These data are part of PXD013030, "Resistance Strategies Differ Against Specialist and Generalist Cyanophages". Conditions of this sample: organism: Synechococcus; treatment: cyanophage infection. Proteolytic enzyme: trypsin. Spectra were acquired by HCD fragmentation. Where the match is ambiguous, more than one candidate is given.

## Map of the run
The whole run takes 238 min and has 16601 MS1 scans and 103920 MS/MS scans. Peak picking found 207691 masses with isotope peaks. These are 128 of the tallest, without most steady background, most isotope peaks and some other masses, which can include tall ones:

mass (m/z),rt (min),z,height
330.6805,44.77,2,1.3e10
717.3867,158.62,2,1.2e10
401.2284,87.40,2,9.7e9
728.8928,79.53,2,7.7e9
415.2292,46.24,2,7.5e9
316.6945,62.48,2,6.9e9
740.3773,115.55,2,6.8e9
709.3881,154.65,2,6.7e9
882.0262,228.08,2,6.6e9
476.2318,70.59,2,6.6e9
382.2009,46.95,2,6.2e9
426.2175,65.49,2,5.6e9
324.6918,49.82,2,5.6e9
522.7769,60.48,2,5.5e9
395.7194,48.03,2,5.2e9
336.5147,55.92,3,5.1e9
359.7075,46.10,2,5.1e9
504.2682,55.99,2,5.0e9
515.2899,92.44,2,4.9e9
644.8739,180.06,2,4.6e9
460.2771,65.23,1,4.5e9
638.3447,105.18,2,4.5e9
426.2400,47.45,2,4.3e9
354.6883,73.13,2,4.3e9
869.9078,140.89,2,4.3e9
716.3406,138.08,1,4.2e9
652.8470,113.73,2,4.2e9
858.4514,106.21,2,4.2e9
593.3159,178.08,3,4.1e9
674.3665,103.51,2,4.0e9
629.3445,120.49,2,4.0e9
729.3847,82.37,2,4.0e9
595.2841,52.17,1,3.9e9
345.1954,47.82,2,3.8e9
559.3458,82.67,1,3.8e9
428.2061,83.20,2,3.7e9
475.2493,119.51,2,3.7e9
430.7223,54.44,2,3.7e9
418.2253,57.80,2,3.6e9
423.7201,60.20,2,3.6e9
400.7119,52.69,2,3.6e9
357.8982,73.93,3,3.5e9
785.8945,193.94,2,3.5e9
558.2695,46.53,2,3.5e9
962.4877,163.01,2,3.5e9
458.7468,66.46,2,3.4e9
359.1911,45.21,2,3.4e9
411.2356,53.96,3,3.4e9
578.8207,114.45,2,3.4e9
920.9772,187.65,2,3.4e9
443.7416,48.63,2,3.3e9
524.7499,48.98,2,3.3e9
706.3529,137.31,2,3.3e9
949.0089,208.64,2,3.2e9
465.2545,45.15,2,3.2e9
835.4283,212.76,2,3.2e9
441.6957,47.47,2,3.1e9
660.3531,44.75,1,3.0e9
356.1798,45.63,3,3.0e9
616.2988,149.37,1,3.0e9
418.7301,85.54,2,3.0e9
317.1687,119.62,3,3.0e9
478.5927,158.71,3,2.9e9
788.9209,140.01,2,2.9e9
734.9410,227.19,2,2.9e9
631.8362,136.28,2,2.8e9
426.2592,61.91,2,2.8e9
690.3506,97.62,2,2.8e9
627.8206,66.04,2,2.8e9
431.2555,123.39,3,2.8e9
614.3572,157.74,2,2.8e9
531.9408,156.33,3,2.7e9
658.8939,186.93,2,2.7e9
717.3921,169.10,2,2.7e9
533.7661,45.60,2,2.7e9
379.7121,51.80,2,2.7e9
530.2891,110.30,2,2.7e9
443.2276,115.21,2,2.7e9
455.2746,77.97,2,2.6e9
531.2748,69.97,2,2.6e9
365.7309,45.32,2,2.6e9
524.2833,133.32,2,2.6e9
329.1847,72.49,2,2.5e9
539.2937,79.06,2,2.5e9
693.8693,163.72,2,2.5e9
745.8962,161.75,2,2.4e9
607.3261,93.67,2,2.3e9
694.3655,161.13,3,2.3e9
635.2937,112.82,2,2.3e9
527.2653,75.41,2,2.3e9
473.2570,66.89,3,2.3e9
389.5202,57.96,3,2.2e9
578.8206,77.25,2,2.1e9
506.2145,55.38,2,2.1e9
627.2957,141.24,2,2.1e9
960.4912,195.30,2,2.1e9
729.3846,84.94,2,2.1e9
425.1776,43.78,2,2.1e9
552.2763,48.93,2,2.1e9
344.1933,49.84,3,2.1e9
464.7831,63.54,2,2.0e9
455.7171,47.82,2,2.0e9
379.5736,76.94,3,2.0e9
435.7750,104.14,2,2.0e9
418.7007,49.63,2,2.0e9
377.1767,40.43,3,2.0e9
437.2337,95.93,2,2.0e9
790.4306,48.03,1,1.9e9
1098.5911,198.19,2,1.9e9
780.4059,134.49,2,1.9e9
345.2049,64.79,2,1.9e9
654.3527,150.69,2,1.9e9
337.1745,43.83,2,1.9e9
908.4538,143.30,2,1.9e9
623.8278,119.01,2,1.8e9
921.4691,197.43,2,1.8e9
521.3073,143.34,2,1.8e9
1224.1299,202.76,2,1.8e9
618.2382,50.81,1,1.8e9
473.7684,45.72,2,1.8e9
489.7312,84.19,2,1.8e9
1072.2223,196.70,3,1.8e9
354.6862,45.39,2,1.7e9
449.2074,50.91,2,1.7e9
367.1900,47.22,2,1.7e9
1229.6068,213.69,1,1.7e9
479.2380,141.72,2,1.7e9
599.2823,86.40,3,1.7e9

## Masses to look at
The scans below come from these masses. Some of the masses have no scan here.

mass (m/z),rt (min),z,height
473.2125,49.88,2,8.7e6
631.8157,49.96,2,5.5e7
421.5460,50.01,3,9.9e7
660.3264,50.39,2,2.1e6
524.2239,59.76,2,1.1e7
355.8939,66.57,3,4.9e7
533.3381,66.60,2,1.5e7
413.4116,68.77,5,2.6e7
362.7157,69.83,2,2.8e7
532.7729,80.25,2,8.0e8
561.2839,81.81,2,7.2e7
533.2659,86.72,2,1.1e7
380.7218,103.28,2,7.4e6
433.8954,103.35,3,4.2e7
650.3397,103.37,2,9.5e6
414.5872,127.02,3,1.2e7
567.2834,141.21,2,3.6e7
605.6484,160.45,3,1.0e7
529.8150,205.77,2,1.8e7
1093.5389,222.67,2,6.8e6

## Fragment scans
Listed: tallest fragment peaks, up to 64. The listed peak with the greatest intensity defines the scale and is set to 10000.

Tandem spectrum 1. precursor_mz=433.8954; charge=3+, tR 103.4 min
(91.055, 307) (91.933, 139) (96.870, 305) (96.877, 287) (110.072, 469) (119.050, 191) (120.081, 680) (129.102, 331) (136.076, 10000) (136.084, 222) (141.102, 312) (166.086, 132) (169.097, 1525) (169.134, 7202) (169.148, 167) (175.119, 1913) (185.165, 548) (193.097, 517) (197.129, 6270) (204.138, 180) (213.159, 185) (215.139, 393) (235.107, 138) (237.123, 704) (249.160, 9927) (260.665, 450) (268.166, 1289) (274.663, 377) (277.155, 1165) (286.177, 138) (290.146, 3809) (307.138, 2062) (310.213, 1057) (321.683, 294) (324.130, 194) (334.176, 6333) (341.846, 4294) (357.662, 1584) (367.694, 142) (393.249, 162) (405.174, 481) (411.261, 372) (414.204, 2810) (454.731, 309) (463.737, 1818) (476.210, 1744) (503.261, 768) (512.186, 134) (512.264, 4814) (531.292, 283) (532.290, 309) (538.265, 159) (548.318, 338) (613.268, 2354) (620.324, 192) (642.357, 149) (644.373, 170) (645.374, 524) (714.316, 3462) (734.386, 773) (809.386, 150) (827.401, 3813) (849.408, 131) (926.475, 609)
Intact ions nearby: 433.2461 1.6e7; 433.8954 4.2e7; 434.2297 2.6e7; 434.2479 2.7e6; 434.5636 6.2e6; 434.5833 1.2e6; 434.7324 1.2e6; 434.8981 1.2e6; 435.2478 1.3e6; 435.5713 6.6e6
Match: YIPVLTHADDR, probability 99%
Identified fragments: y1 175.119, y2 290.146, y3 405.174, y4 476.210, y5 613.268, y5^2+ 307.138, y6 714.316, y6^2+ 357.662, y7 827.401, y7^2+ 414.204, y8 926.475, y8^2+ 463.737, y9^2+ 512.264, y9^3+ 341.846, b2 277.155, y7-H2O 809.386, y8-H2O^2+ 454.731, y9-H2O^2+ 503.261, a2 249.160, internal PV-CO 169.134, internal VL-CO 185.165, internal PV 197.129, internal VL 213.159, internal LT 215.139, internal IPV 310.213, internal HAD 324.130, internal PVLT 411.261, internal PVLTH 548.318, H immonium 110.072, Y immonium 136.076

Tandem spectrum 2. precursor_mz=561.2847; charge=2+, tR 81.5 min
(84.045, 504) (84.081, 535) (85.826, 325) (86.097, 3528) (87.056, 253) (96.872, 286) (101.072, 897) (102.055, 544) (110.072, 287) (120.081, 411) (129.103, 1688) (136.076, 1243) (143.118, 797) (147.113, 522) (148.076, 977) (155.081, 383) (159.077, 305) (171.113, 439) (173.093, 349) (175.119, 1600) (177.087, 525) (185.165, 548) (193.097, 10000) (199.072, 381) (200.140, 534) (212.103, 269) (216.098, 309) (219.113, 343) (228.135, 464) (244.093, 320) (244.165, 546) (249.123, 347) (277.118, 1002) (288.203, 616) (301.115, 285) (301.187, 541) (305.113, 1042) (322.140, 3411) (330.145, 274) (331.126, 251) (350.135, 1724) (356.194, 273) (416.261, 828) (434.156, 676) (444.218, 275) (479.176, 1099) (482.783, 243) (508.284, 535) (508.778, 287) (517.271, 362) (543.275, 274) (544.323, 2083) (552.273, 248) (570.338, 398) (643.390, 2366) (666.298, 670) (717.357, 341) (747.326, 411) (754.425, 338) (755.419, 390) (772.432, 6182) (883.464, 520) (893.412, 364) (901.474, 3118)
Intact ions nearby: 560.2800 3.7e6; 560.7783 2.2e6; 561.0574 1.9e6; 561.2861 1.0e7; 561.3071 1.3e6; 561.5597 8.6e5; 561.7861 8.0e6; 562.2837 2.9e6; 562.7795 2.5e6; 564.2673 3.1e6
Match: [Carbamidomethyl]-YEEVQQLR, probability 80%
Identified fragments: y1 175.119, y2 288.203, y3 416.261, y4 544.323, y5 643.390, y6 772.432, y7 901.474, b2 350.135, b3 479.176, y6-H2O 754.425, y7-H2O 883.464, a1 193.097, a2 322.140, precursor-H2O^2+ 552.273, internal VQ-CO 200.140, internal VQ 228.135, internal VQQ 356.194, E-H2O immonium 84.045, L/I immonium 86.097, Q immonium 101.072, E immonium 102.055, Y immonium 136.076

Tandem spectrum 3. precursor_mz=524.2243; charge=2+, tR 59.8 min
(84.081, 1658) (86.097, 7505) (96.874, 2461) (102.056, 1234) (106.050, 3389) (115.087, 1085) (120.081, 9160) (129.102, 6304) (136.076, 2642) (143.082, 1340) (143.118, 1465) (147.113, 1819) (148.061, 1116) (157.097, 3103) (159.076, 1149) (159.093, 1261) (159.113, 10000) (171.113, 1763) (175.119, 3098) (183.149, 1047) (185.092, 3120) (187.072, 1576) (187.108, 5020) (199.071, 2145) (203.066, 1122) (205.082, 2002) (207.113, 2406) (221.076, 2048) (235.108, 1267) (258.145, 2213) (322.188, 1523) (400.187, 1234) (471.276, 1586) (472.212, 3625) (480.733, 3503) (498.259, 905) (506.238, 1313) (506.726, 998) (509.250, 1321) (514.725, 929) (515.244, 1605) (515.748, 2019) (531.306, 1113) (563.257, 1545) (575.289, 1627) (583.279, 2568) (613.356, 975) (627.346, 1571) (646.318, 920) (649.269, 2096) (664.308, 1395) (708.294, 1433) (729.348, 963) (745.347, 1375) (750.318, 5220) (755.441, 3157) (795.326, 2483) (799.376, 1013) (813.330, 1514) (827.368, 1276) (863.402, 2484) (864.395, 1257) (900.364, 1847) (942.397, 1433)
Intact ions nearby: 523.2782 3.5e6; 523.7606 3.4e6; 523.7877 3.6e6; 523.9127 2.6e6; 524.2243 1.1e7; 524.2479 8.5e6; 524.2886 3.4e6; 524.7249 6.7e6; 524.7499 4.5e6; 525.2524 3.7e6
Match: FSGRN[Deamidated]TYDS, probability 98%
Identified fragments: y1 106.050, y2 221.076, y7 813.330, y8 900.364, b2 235.108, b5 563.257, b6 664.308, b7 827.368, b8 942.397, y2-H2O 203.066, y7-H2O 795.326, a2 207.113, a7 799.376, F immonium 120.081, Y immonium 136.076

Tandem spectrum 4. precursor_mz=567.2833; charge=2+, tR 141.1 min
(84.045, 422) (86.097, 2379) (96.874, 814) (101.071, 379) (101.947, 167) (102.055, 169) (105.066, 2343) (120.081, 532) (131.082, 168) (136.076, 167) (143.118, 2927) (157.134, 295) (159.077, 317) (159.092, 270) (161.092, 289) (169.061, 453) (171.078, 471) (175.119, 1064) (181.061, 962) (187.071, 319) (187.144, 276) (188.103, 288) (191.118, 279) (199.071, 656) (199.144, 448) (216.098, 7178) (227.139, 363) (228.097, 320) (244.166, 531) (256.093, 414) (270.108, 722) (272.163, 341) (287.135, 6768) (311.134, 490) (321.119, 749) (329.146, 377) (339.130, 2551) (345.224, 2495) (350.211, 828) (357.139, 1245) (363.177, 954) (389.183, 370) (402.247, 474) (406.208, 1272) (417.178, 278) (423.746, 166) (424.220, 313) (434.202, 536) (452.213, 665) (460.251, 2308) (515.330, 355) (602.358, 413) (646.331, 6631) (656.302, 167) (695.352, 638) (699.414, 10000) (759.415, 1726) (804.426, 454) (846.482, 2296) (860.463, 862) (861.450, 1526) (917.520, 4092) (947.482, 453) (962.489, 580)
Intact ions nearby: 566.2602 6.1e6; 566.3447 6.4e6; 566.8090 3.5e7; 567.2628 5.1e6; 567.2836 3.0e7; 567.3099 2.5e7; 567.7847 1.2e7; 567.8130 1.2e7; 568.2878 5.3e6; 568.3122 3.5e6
Match: EGSTLWDGIR, probability 99%
Identified fragments: y1 175.119, y3 345.224, y4 460.251, y5 646.331, y6 759.415, y7 860.463, b2 187.071, b2-H2O 169.061, b3-H2O 256.093, b4-H2O 357.139, b6-H2O 656.302, a1 102.055, a2 159.077, E-H2O immonium 84.045, L/I immonium 86.097, W immonium 159.092

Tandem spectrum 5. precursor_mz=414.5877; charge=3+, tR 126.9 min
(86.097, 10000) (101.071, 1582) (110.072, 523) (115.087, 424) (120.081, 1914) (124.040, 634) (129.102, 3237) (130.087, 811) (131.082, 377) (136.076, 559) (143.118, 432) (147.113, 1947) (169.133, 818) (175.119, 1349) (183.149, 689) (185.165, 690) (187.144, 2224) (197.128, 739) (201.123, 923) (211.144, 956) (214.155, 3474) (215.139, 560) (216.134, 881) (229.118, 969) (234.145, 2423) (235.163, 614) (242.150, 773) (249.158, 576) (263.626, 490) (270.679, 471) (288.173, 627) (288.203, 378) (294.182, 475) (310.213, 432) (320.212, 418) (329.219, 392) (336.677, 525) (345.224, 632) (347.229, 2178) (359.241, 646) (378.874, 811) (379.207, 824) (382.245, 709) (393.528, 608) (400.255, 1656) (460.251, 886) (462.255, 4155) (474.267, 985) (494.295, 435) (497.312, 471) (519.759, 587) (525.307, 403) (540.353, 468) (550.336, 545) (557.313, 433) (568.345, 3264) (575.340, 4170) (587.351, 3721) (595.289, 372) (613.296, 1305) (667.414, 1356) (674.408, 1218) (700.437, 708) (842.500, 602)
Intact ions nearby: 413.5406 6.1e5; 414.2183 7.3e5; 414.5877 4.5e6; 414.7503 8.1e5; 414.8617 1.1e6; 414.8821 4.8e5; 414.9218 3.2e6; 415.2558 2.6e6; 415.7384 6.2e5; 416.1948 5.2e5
Match: ASKLPAVIDLSK, probability 99%
Identified fragments: y1 147.113, y2 234.145, y3 347.229, y4 462.255, y5 575.340, y5^2+ 288.173, y6 674.408, y8 842.500, b4 400.255, b5 497.312, b5^2+ 249.158, b6 568.345, b7 667.414, y1-H2O 129.102, y1-NH3 130.087, y2-H2O 216.134, y3-H2O 329.219, b4-H2O 382.245, b6-H2O 550.336, a2 131.082, a6 540.353, internal LP-CO 183.149, internal LS 201.123, internal LP 211.144, internal ID 229.118, L/I immonium 86.097

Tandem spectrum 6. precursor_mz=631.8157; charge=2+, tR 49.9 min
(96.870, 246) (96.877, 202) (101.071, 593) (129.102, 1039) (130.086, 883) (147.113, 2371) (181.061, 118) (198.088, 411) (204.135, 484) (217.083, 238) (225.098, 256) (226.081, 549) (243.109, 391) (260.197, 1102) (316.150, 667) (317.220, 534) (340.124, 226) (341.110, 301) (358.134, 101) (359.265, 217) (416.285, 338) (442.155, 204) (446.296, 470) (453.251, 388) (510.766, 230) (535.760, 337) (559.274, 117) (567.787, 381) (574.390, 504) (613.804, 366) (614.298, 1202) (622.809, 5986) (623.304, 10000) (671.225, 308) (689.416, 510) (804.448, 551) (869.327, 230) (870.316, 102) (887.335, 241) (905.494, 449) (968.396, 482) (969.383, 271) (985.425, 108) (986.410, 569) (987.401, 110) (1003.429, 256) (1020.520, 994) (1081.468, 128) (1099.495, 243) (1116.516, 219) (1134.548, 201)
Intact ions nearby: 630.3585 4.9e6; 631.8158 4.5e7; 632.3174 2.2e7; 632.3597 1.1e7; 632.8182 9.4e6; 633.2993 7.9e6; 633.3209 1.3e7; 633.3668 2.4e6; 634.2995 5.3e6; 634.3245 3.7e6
Match: QNDTDDKSVIK, probability 99%
Identified fragments: y1 147.113, y2 260.197, y3 359.265, y4 446.296, y5 574.390, y6 689.416, y7 804.448, y8 905.494, y8^2+ 453.251, y9 1020.520, y9^2+ 510.766, y10^2+ 567.787, b2 243.109, b3 358.134, b9 1003.429, b10 1116.516, y1-H2O 129.102, y1-NH3 130.086, y10-NH3^2+ 559.274, b2-H2O 225.098, b2-NH3 226.081, b3-H2O 340.124, b3-NH3 341.110, b4-NH3 442.155, b6-H2O 671.225, b8-NH3 887.335, b9-H2O 985.425, b9-NH3 986.410, b10-NH3 1099.495, a1 101.071, precursor-H2O^2+ 622.809, precursor-NH3^2+ 623.304, internal DT 217.083

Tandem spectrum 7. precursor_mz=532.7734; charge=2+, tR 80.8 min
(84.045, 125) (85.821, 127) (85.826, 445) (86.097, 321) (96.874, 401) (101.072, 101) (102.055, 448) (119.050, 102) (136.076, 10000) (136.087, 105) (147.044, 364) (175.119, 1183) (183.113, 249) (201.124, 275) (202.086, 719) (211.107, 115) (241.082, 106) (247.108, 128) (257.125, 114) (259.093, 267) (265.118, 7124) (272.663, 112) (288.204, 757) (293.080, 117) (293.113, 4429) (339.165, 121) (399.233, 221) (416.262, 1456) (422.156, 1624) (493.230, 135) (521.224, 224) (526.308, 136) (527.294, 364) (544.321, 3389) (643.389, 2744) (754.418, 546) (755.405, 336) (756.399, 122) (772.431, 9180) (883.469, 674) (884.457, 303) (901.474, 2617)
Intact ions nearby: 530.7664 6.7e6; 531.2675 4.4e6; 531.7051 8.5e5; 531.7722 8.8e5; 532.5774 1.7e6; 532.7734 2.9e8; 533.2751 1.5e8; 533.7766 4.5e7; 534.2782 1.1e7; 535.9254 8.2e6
Match: YEEVQQLR, probability 99%
Identified fragments: y1 175.119, y2 288.204, y3 416.262, y4 544.321, y4^2+ 272.663, y5 643.389, y6 772.431, y7 901.474, b2 293.113, b3 422.156, b4 521.224, y3-NH3 399.233, y4-H2O 526.308, y4-NH3 527.294, y6-H2O 754.418, y6-NH3 755.405, y7-H2O 883.469, a2 265.118, a4 493.230, internal EE-H2O 241.082, internal QQ 257.125, internal EE 259.093, E-H2O immonium 84.045, L/I immonium 86.097, Q immonium 101.072, E immonium 102.055, Y immonium 136.076

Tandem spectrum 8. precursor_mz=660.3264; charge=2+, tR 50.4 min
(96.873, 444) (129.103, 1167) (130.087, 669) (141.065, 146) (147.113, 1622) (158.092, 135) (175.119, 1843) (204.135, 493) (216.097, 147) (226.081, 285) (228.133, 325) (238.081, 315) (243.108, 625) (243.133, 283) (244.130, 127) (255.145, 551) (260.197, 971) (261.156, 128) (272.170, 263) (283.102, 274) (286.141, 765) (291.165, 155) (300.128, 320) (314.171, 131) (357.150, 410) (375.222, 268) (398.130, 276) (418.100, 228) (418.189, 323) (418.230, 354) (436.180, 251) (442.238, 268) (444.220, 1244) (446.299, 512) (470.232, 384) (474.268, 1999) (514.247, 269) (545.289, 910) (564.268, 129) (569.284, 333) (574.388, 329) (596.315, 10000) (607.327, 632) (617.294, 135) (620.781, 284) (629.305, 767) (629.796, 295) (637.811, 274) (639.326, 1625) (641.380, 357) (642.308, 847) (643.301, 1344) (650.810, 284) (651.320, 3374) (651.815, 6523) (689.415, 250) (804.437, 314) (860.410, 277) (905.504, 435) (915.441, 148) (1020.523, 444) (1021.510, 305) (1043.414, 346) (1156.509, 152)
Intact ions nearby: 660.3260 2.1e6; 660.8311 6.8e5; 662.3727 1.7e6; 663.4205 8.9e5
Relative to scan 6, the neutral mass is about 57.02 Da heavier. Recurring here: scan 6's y1, y2, y4, y5, y6, y7, y8 and y9. Moved by the same mass: that scan's b2 to 300.128.
Match: [Carbamidomethyl]-QNDTDDKSVIK, probability 70%
Identified fragments: y1 147.113, y2 260.197, y4 446.299, y5 574.388, y6 689.415, y7 804.437, y8 905.504, y9 1020.523, b2 300.128, y1-H2O 129.103, y1-NH3 130.087, b2-NH3 283.102, b3-NH3 398.130, b9-NH3 1043.414, b10-NH3 1156.509, a1 158.092, precursor-H2O^2+ 651.320, precursor-NH3^2+ 651.815

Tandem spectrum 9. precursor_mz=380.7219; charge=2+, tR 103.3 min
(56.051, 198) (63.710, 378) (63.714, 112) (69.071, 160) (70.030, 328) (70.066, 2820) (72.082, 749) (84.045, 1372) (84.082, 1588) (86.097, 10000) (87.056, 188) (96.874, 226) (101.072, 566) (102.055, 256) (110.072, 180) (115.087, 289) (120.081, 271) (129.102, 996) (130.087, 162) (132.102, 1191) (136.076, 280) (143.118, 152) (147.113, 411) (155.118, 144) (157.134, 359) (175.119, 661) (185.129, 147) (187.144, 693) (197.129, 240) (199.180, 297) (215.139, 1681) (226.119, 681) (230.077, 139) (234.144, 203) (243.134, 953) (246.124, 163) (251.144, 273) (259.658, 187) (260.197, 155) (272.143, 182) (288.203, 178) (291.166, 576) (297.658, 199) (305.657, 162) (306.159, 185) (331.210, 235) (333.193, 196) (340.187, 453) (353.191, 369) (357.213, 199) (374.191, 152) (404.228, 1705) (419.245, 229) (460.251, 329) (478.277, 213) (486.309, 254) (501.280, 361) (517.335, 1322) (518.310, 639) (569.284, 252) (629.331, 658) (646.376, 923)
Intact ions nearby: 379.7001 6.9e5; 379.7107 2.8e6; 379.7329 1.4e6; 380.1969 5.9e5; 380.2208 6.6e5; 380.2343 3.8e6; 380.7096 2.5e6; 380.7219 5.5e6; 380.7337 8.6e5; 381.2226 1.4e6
Match: KFGAPQI, probability 55%
Identified fragments: y1 132.102, y3 357.213, b3 333.193, b4 404.228, b5 501.280, b5^2+ 251.144, b6 629.331, y2-NH3 243.134, y3-NH3 340.187, internal PQ 226.119, P immonium 70.066, Q-NH3 immonium 84.045, K-NH3 immonium 84.082, L/I immonium 86.097, Q immonium 101.072, F immonium 120.081

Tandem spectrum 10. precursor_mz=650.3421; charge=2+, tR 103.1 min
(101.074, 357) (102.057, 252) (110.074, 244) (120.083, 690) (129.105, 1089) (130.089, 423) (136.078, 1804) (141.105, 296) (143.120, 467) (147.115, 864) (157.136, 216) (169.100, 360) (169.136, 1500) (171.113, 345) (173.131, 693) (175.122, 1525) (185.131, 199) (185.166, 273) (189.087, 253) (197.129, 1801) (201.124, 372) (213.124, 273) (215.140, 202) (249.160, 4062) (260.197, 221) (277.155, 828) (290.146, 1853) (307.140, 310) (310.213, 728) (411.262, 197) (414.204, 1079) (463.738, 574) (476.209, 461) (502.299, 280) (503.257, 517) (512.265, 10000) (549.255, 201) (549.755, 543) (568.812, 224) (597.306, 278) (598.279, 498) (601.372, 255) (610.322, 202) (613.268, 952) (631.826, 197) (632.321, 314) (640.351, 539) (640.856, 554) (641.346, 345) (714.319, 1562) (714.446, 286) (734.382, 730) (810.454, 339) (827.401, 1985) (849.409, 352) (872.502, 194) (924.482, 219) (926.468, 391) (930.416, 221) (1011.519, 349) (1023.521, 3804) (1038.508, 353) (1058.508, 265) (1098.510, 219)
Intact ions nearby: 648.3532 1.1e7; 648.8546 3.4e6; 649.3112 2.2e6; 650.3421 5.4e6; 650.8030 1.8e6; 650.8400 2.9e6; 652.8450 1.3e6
The same neutral mass as scan 1, at another charge and at about the same time. The peaks in common include scan 1's y5, y5^2+, y6, y7, y7^2+, y8, y8^2+ and y9^2+.
Match: YIPVLTHADDR, probability 99%
Identified fragments: y1 175.122, y2 290.146, y4 476.209, y5 613.268, y5^2+ 307.140, y6 714.319, y7 827.401, y7^2+ 414.204, y8 926.468, y8^2+ 463.738, y9 1023.521, y9^2+ 512.265, y10^2+ 568.812, b2 277.155, y9-H2O^2+ 503.257, a2 249.160, internal PV 197.129, internal LT 215.140, internal IPV 310.213, internal PVLT 411.262, H immonium 110.074, Y immonium 136.078

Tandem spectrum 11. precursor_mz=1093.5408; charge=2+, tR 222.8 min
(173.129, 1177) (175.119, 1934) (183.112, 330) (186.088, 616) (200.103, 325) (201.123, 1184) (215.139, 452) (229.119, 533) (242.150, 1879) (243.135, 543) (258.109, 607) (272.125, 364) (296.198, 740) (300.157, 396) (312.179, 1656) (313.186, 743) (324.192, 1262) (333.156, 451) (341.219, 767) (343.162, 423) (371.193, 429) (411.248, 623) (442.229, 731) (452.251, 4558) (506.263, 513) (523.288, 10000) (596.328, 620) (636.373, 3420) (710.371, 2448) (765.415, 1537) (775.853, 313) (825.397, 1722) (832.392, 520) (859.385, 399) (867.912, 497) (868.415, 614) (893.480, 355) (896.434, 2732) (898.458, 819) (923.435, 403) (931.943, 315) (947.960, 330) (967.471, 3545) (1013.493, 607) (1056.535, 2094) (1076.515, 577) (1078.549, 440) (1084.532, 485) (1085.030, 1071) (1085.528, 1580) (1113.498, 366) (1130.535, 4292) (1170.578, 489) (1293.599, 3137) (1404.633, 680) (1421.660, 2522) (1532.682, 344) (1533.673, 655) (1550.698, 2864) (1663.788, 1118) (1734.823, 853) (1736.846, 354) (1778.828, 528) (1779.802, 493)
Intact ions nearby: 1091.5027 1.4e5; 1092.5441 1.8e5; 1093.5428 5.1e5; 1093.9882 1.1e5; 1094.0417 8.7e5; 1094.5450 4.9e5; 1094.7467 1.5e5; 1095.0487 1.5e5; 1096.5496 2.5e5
Match: [Gln->pyro-Glu]-QVLQALEQYYAADNANVHR, probability 99%
Identified fragments: y1 175.119, y2 312.179, y3 411.248, y5 596.328, y6 710.371, y7 825.397, y8 896.434, y9 967.471, y10 1130.535, y11 1293.599, y12 1421.660, y13 1550.698, y13^2+ 775.853, y14 1663.788, y14^2+ 832.392, y15 1734.823, y15^2+ 867.912, y16^2+ 931.943, b3 324.192, b4 452.251, b5 523.288, b6 636.373, b7 765.415, b8 893.480, b9 1056.535, y10-NH3 1113.498, y12-NH3 1404.633, y13-H2O 1532.682, y13-NH3 1533.673, y16-NH3^2+ 923.435, b5-NH3 506.263, a2 183.112, a3 296.198, precursor-H2O^2+ 1084.532, precursor-NH3^2+ 1085.030, internal NA 186.088, internal QA 200.103, internal LE-CO 215.139, internal LQ 242.150, internal LE 243.135, internal EQ 258.109, internal LQA 313.186, internal VLQ 341.219, internal LEQ 371.193, internal QALE 442.229, y15^2+ isotope 868.415, precursor-NH3^2+ isotope 1085.528

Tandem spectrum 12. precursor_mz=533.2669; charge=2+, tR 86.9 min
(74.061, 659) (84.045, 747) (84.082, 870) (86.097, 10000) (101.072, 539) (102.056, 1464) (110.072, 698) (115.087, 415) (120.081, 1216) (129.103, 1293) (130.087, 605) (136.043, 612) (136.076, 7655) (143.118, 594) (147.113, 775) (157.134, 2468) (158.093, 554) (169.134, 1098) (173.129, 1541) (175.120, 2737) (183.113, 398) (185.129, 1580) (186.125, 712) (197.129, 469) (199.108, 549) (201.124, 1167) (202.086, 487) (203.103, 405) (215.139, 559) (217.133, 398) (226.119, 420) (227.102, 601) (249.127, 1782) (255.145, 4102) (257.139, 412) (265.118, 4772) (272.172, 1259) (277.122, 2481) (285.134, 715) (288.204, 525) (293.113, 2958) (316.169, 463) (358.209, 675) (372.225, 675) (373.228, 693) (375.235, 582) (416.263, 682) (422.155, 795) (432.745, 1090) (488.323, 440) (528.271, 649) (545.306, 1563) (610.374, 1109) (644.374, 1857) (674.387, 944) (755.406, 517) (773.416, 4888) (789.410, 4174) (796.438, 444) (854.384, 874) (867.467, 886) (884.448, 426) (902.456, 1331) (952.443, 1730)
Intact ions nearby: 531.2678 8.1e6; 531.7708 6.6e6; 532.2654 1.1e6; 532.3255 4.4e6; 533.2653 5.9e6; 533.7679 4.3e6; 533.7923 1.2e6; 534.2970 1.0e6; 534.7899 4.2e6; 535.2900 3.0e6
Relative to scan 7, the neutral mass is about 0.99 Da heavier. Shared peaks include that scan's b2, b3, y1, y2 and y3. Moved by the same mass: scan 7's y4 to 545.306, y5 to 644.374, y6 to 773.416, y7 to 902.456.
Match: YEEVQ[Deamidated]QLR, probability 85%; YEEVQQ[Deamidated]LR, probability 10%
The site of the modification is ambiguous.
Identified fragments for the leading candidate: y1 175.120, y2 288.204, y3 416.263, y4 545.306, y5 644.374, y6 773.416, y7 902.456, b2 293.113, b3 422.155, y1-NH3 158.093, y6-H2O 755.406, y7-H2O 884.448, a2 265.118, E-H2O immonium 84.045, L/I immonium 86.097, Q immonium 101.072, E immonium 102.056, Y immonium 136.076

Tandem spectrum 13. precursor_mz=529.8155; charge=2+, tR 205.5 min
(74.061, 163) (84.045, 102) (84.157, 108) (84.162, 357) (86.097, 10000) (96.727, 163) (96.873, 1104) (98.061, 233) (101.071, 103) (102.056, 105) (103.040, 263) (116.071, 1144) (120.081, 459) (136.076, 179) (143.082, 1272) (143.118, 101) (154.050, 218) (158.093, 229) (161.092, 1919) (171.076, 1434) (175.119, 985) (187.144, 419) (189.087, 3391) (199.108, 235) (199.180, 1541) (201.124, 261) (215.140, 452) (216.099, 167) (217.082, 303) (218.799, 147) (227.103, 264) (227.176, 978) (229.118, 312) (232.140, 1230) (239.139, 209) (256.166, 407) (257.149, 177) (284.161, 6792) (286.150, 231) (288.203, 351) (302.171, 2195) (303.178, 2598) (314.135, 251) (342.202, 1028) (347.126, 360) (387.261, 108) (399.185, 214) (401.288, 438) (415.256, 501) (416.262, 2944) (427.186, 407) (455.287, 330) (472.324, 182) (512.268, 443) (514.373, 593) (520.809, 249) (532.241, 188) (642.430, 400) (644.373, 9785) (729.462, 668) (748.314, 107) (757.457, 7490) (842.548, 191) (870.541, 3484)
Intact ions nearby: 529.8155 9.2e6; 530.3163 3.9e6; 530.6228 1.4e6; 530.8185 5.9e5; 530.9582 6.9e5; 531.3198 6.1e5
Match: STLLDLIAGR, probability 99%
Identified fragments: y1 175.119, y2 232.140, y3 303.178, y4 416.262, y6 644.373, y7 757.457, y8 870.541, b2 189.087, b3 302.171, b4 415.256, y1-NH3 158.093, y3-NH3 286.150, b2-H2O 171.076, b3-H2O 284.161, b5-H2O 512.268, a2 161.092, a4 387.261, precursor-H2O^2+ 520.809, internal TL-CO 187.144, internal LL-CO 199.180, internal LD-CO 201.124, internal TL 215.140, internal LL 227.176, internal LD 229.118, internal LLD 342.202, internal LLDL 455.287, T immonium 74.061, L/I immonium 86.097

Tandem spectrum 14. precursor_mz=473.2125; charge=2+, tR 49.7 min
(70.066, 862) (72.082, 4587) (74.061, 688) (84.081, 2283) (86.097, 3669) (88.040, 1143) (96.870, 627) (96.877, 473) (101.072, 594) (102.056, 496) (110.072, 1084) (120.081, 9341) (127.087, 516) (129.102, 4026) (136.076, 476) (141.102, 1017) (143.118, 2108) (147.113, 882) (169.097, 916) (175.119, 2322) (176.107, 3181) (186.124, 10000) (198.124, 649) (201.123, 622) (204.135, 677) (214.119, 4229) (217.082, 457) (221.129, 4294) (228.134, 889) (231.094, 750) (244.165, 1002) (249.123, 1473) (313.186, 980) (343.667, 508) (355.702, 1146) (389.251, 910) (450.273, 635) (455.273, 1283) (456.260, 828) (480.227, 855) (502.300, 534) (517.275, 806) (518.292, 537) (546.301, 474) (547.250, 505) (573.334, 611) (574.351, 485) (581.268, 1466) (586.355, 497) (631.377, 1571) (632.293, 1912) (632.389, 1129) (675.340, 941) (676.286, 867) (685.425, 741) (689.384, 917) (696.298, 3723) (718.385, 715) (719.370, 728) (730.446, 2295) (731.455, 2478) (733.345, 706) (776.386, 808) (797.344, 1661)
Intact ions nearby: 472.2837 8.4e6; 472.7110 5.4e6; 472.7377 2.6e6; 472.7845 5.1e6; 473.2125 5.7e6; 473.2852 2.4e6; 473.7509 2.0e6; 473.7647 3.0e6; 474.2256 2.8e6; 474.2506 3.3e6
Match: FTDTAM[Oxidation]SR isolated at M+1, probability 85%
Identified fragments: y1 175.119, y4 480.227, y5 581.268, y6 696.298, y7 797.344, b2 249.123, y5-CH4SO 517.275, y7-CH4SO 733.345, a2 221.129, T immonium 74.061, D immonium 88.040, F immonium 120.081

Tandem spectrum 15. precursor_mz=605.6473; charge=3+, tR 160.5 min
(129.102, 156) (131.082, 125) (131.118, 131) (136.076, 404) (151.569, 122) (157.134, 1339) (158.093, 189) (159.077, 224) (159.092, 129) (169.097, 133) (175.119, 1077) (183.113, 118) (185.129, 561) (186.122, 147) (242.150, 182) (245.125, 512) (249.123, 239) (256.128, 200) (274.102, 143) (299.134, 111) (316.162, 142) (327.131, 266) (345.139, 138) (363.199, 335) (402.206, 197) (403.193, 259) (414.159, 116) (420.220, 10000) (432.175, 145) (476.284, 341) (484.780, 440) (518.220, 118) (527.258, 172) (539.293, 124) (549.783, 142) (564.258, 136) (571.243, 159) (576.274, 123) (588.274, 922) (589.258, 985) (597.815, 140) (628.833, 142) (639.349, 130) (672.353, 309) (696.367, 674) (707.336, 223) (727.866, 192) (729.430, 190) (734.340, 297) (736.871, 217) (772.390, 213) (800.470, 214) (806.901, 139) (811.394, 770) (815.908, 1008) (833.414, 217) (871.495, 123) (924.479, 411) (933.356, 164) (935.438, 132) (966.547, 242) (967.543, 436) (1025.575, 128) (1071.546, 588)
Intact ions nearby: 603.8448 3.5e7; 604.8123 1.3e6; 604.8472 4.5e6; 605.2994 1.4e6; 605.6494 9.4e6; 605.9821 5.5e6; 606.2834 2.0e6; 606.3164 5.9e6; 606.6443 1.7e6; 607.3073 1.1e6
Match: ALSAESK[Carbamidomethyl]FIDGYLSTR, probability 90%
Identified fragments: y1 175.119, y3 363.199, y4 476.284, y5 639.349, y6 696.367, y7 811.394, y8 924.479, y9 1071.546, y10^2+ 628.833, y11^2+ 672.353, y12^2+ 736.871, y13^2+ 772.390, y14^2+ 815.908, b2 185.129, y1-NH3 158.093, y12-H2O^2+ 727.866, y14-H2O^2+ 806.901, a2 157.134, Y immonium 136.076

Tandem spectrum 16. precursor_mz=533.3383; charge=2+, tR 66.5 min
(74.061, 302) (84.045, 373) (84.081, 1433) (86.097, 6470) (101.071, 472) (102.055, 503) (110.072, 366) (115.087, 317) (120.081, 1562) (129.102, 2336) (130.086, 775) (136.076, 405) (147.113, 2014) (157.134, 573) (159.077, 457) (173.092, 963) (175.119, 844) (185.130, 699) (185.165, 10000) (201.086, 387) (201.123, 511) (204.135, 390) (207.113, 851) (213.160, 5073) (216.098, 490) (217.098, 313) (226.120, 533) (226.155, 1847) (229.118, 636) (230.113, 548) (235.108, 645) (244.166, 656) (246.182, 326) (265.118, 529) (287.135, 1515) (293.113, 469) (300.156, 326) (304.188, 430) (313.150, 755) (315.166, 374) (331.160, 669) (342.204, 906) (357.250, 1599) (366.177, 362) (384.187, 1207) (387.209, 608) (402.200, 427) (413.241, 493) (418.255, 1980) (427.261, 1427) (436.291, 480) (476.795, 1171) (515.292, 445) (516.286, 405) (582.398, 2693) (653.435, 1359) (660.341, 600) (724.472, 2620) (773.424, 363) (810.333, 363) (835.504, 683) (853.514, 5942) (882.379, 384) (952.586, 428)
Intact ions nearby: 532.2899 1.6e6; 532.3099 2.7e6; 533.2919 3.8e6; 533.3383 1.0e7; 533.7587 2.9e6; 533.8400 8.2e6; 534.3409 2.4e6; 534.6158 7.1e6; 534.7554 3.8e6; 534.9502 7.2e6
Match: LVEAAPKPIK, probability 99%
Identified fragments: y1 147.113, y3 357.250, y5 582.398, y6 653.435, y7 724.472, y8 853.514, y8^2+ 427.261, y9 952.586, y9^2+ 476.795, b2 213.160, b3 342.204, b4 413.241, y1-H2O 129.102, y1-NH3 130.086, y8-H2O 835.504, y8-H2O^2+ 418.255, a2 185.165, internal EA-CO 173.092, internal EA 201.086, internal VE-CO 201.123, internal PK 226.155, internal VE 229.118, internal VEA 300.156, internal PKPI 436.291, E-H2O immonium 84.045, K-NH3 immonium 84.081, L/I immonium 86.097, E immonium 102.055

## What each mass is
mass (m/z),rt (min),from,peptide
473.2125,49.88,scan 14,FTDTAM[Oxidation]SR isolated at M+1
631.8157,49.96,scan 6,QNDTDDKSVIK
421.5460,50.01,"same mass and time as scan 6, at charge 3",QNDTDDKSVIK
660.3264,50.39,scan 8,[Carbamidomethyl]-QNDTDDKSVIK (uncertain)
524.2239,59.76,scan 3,FSGRN[Deamidated]TYDS
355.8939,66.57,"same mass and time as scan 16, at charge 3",LVEAAPKPIK
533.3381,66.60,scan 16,LVEAAPKPIK
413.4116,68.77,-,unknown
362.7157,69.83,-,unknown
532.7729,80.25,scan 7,YEEVQQLR
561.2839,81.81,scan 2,[Carbamidomethyl]-YEEVQQLR (uncertain)
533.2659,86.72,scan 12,YEEVQ[Deamidated]QLR (site uncertain)
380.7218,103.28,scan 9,KFGAPQI (uncertain)
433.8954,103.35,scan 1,YIPVLTHADDR
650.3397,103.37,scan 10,YIPVLTHADDR
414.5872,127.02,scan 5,ASKLPAVIDLSK
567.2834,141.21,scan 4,EGSTLWDGIR
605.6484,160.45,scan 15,ALSAESK[Carbamidomethyl]FIDGYLSTR
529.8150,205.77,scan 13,STLLDLIAGR
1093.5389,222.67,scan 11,[Gln->pyro-Glu]-QVLQALEQYYAADNANVHR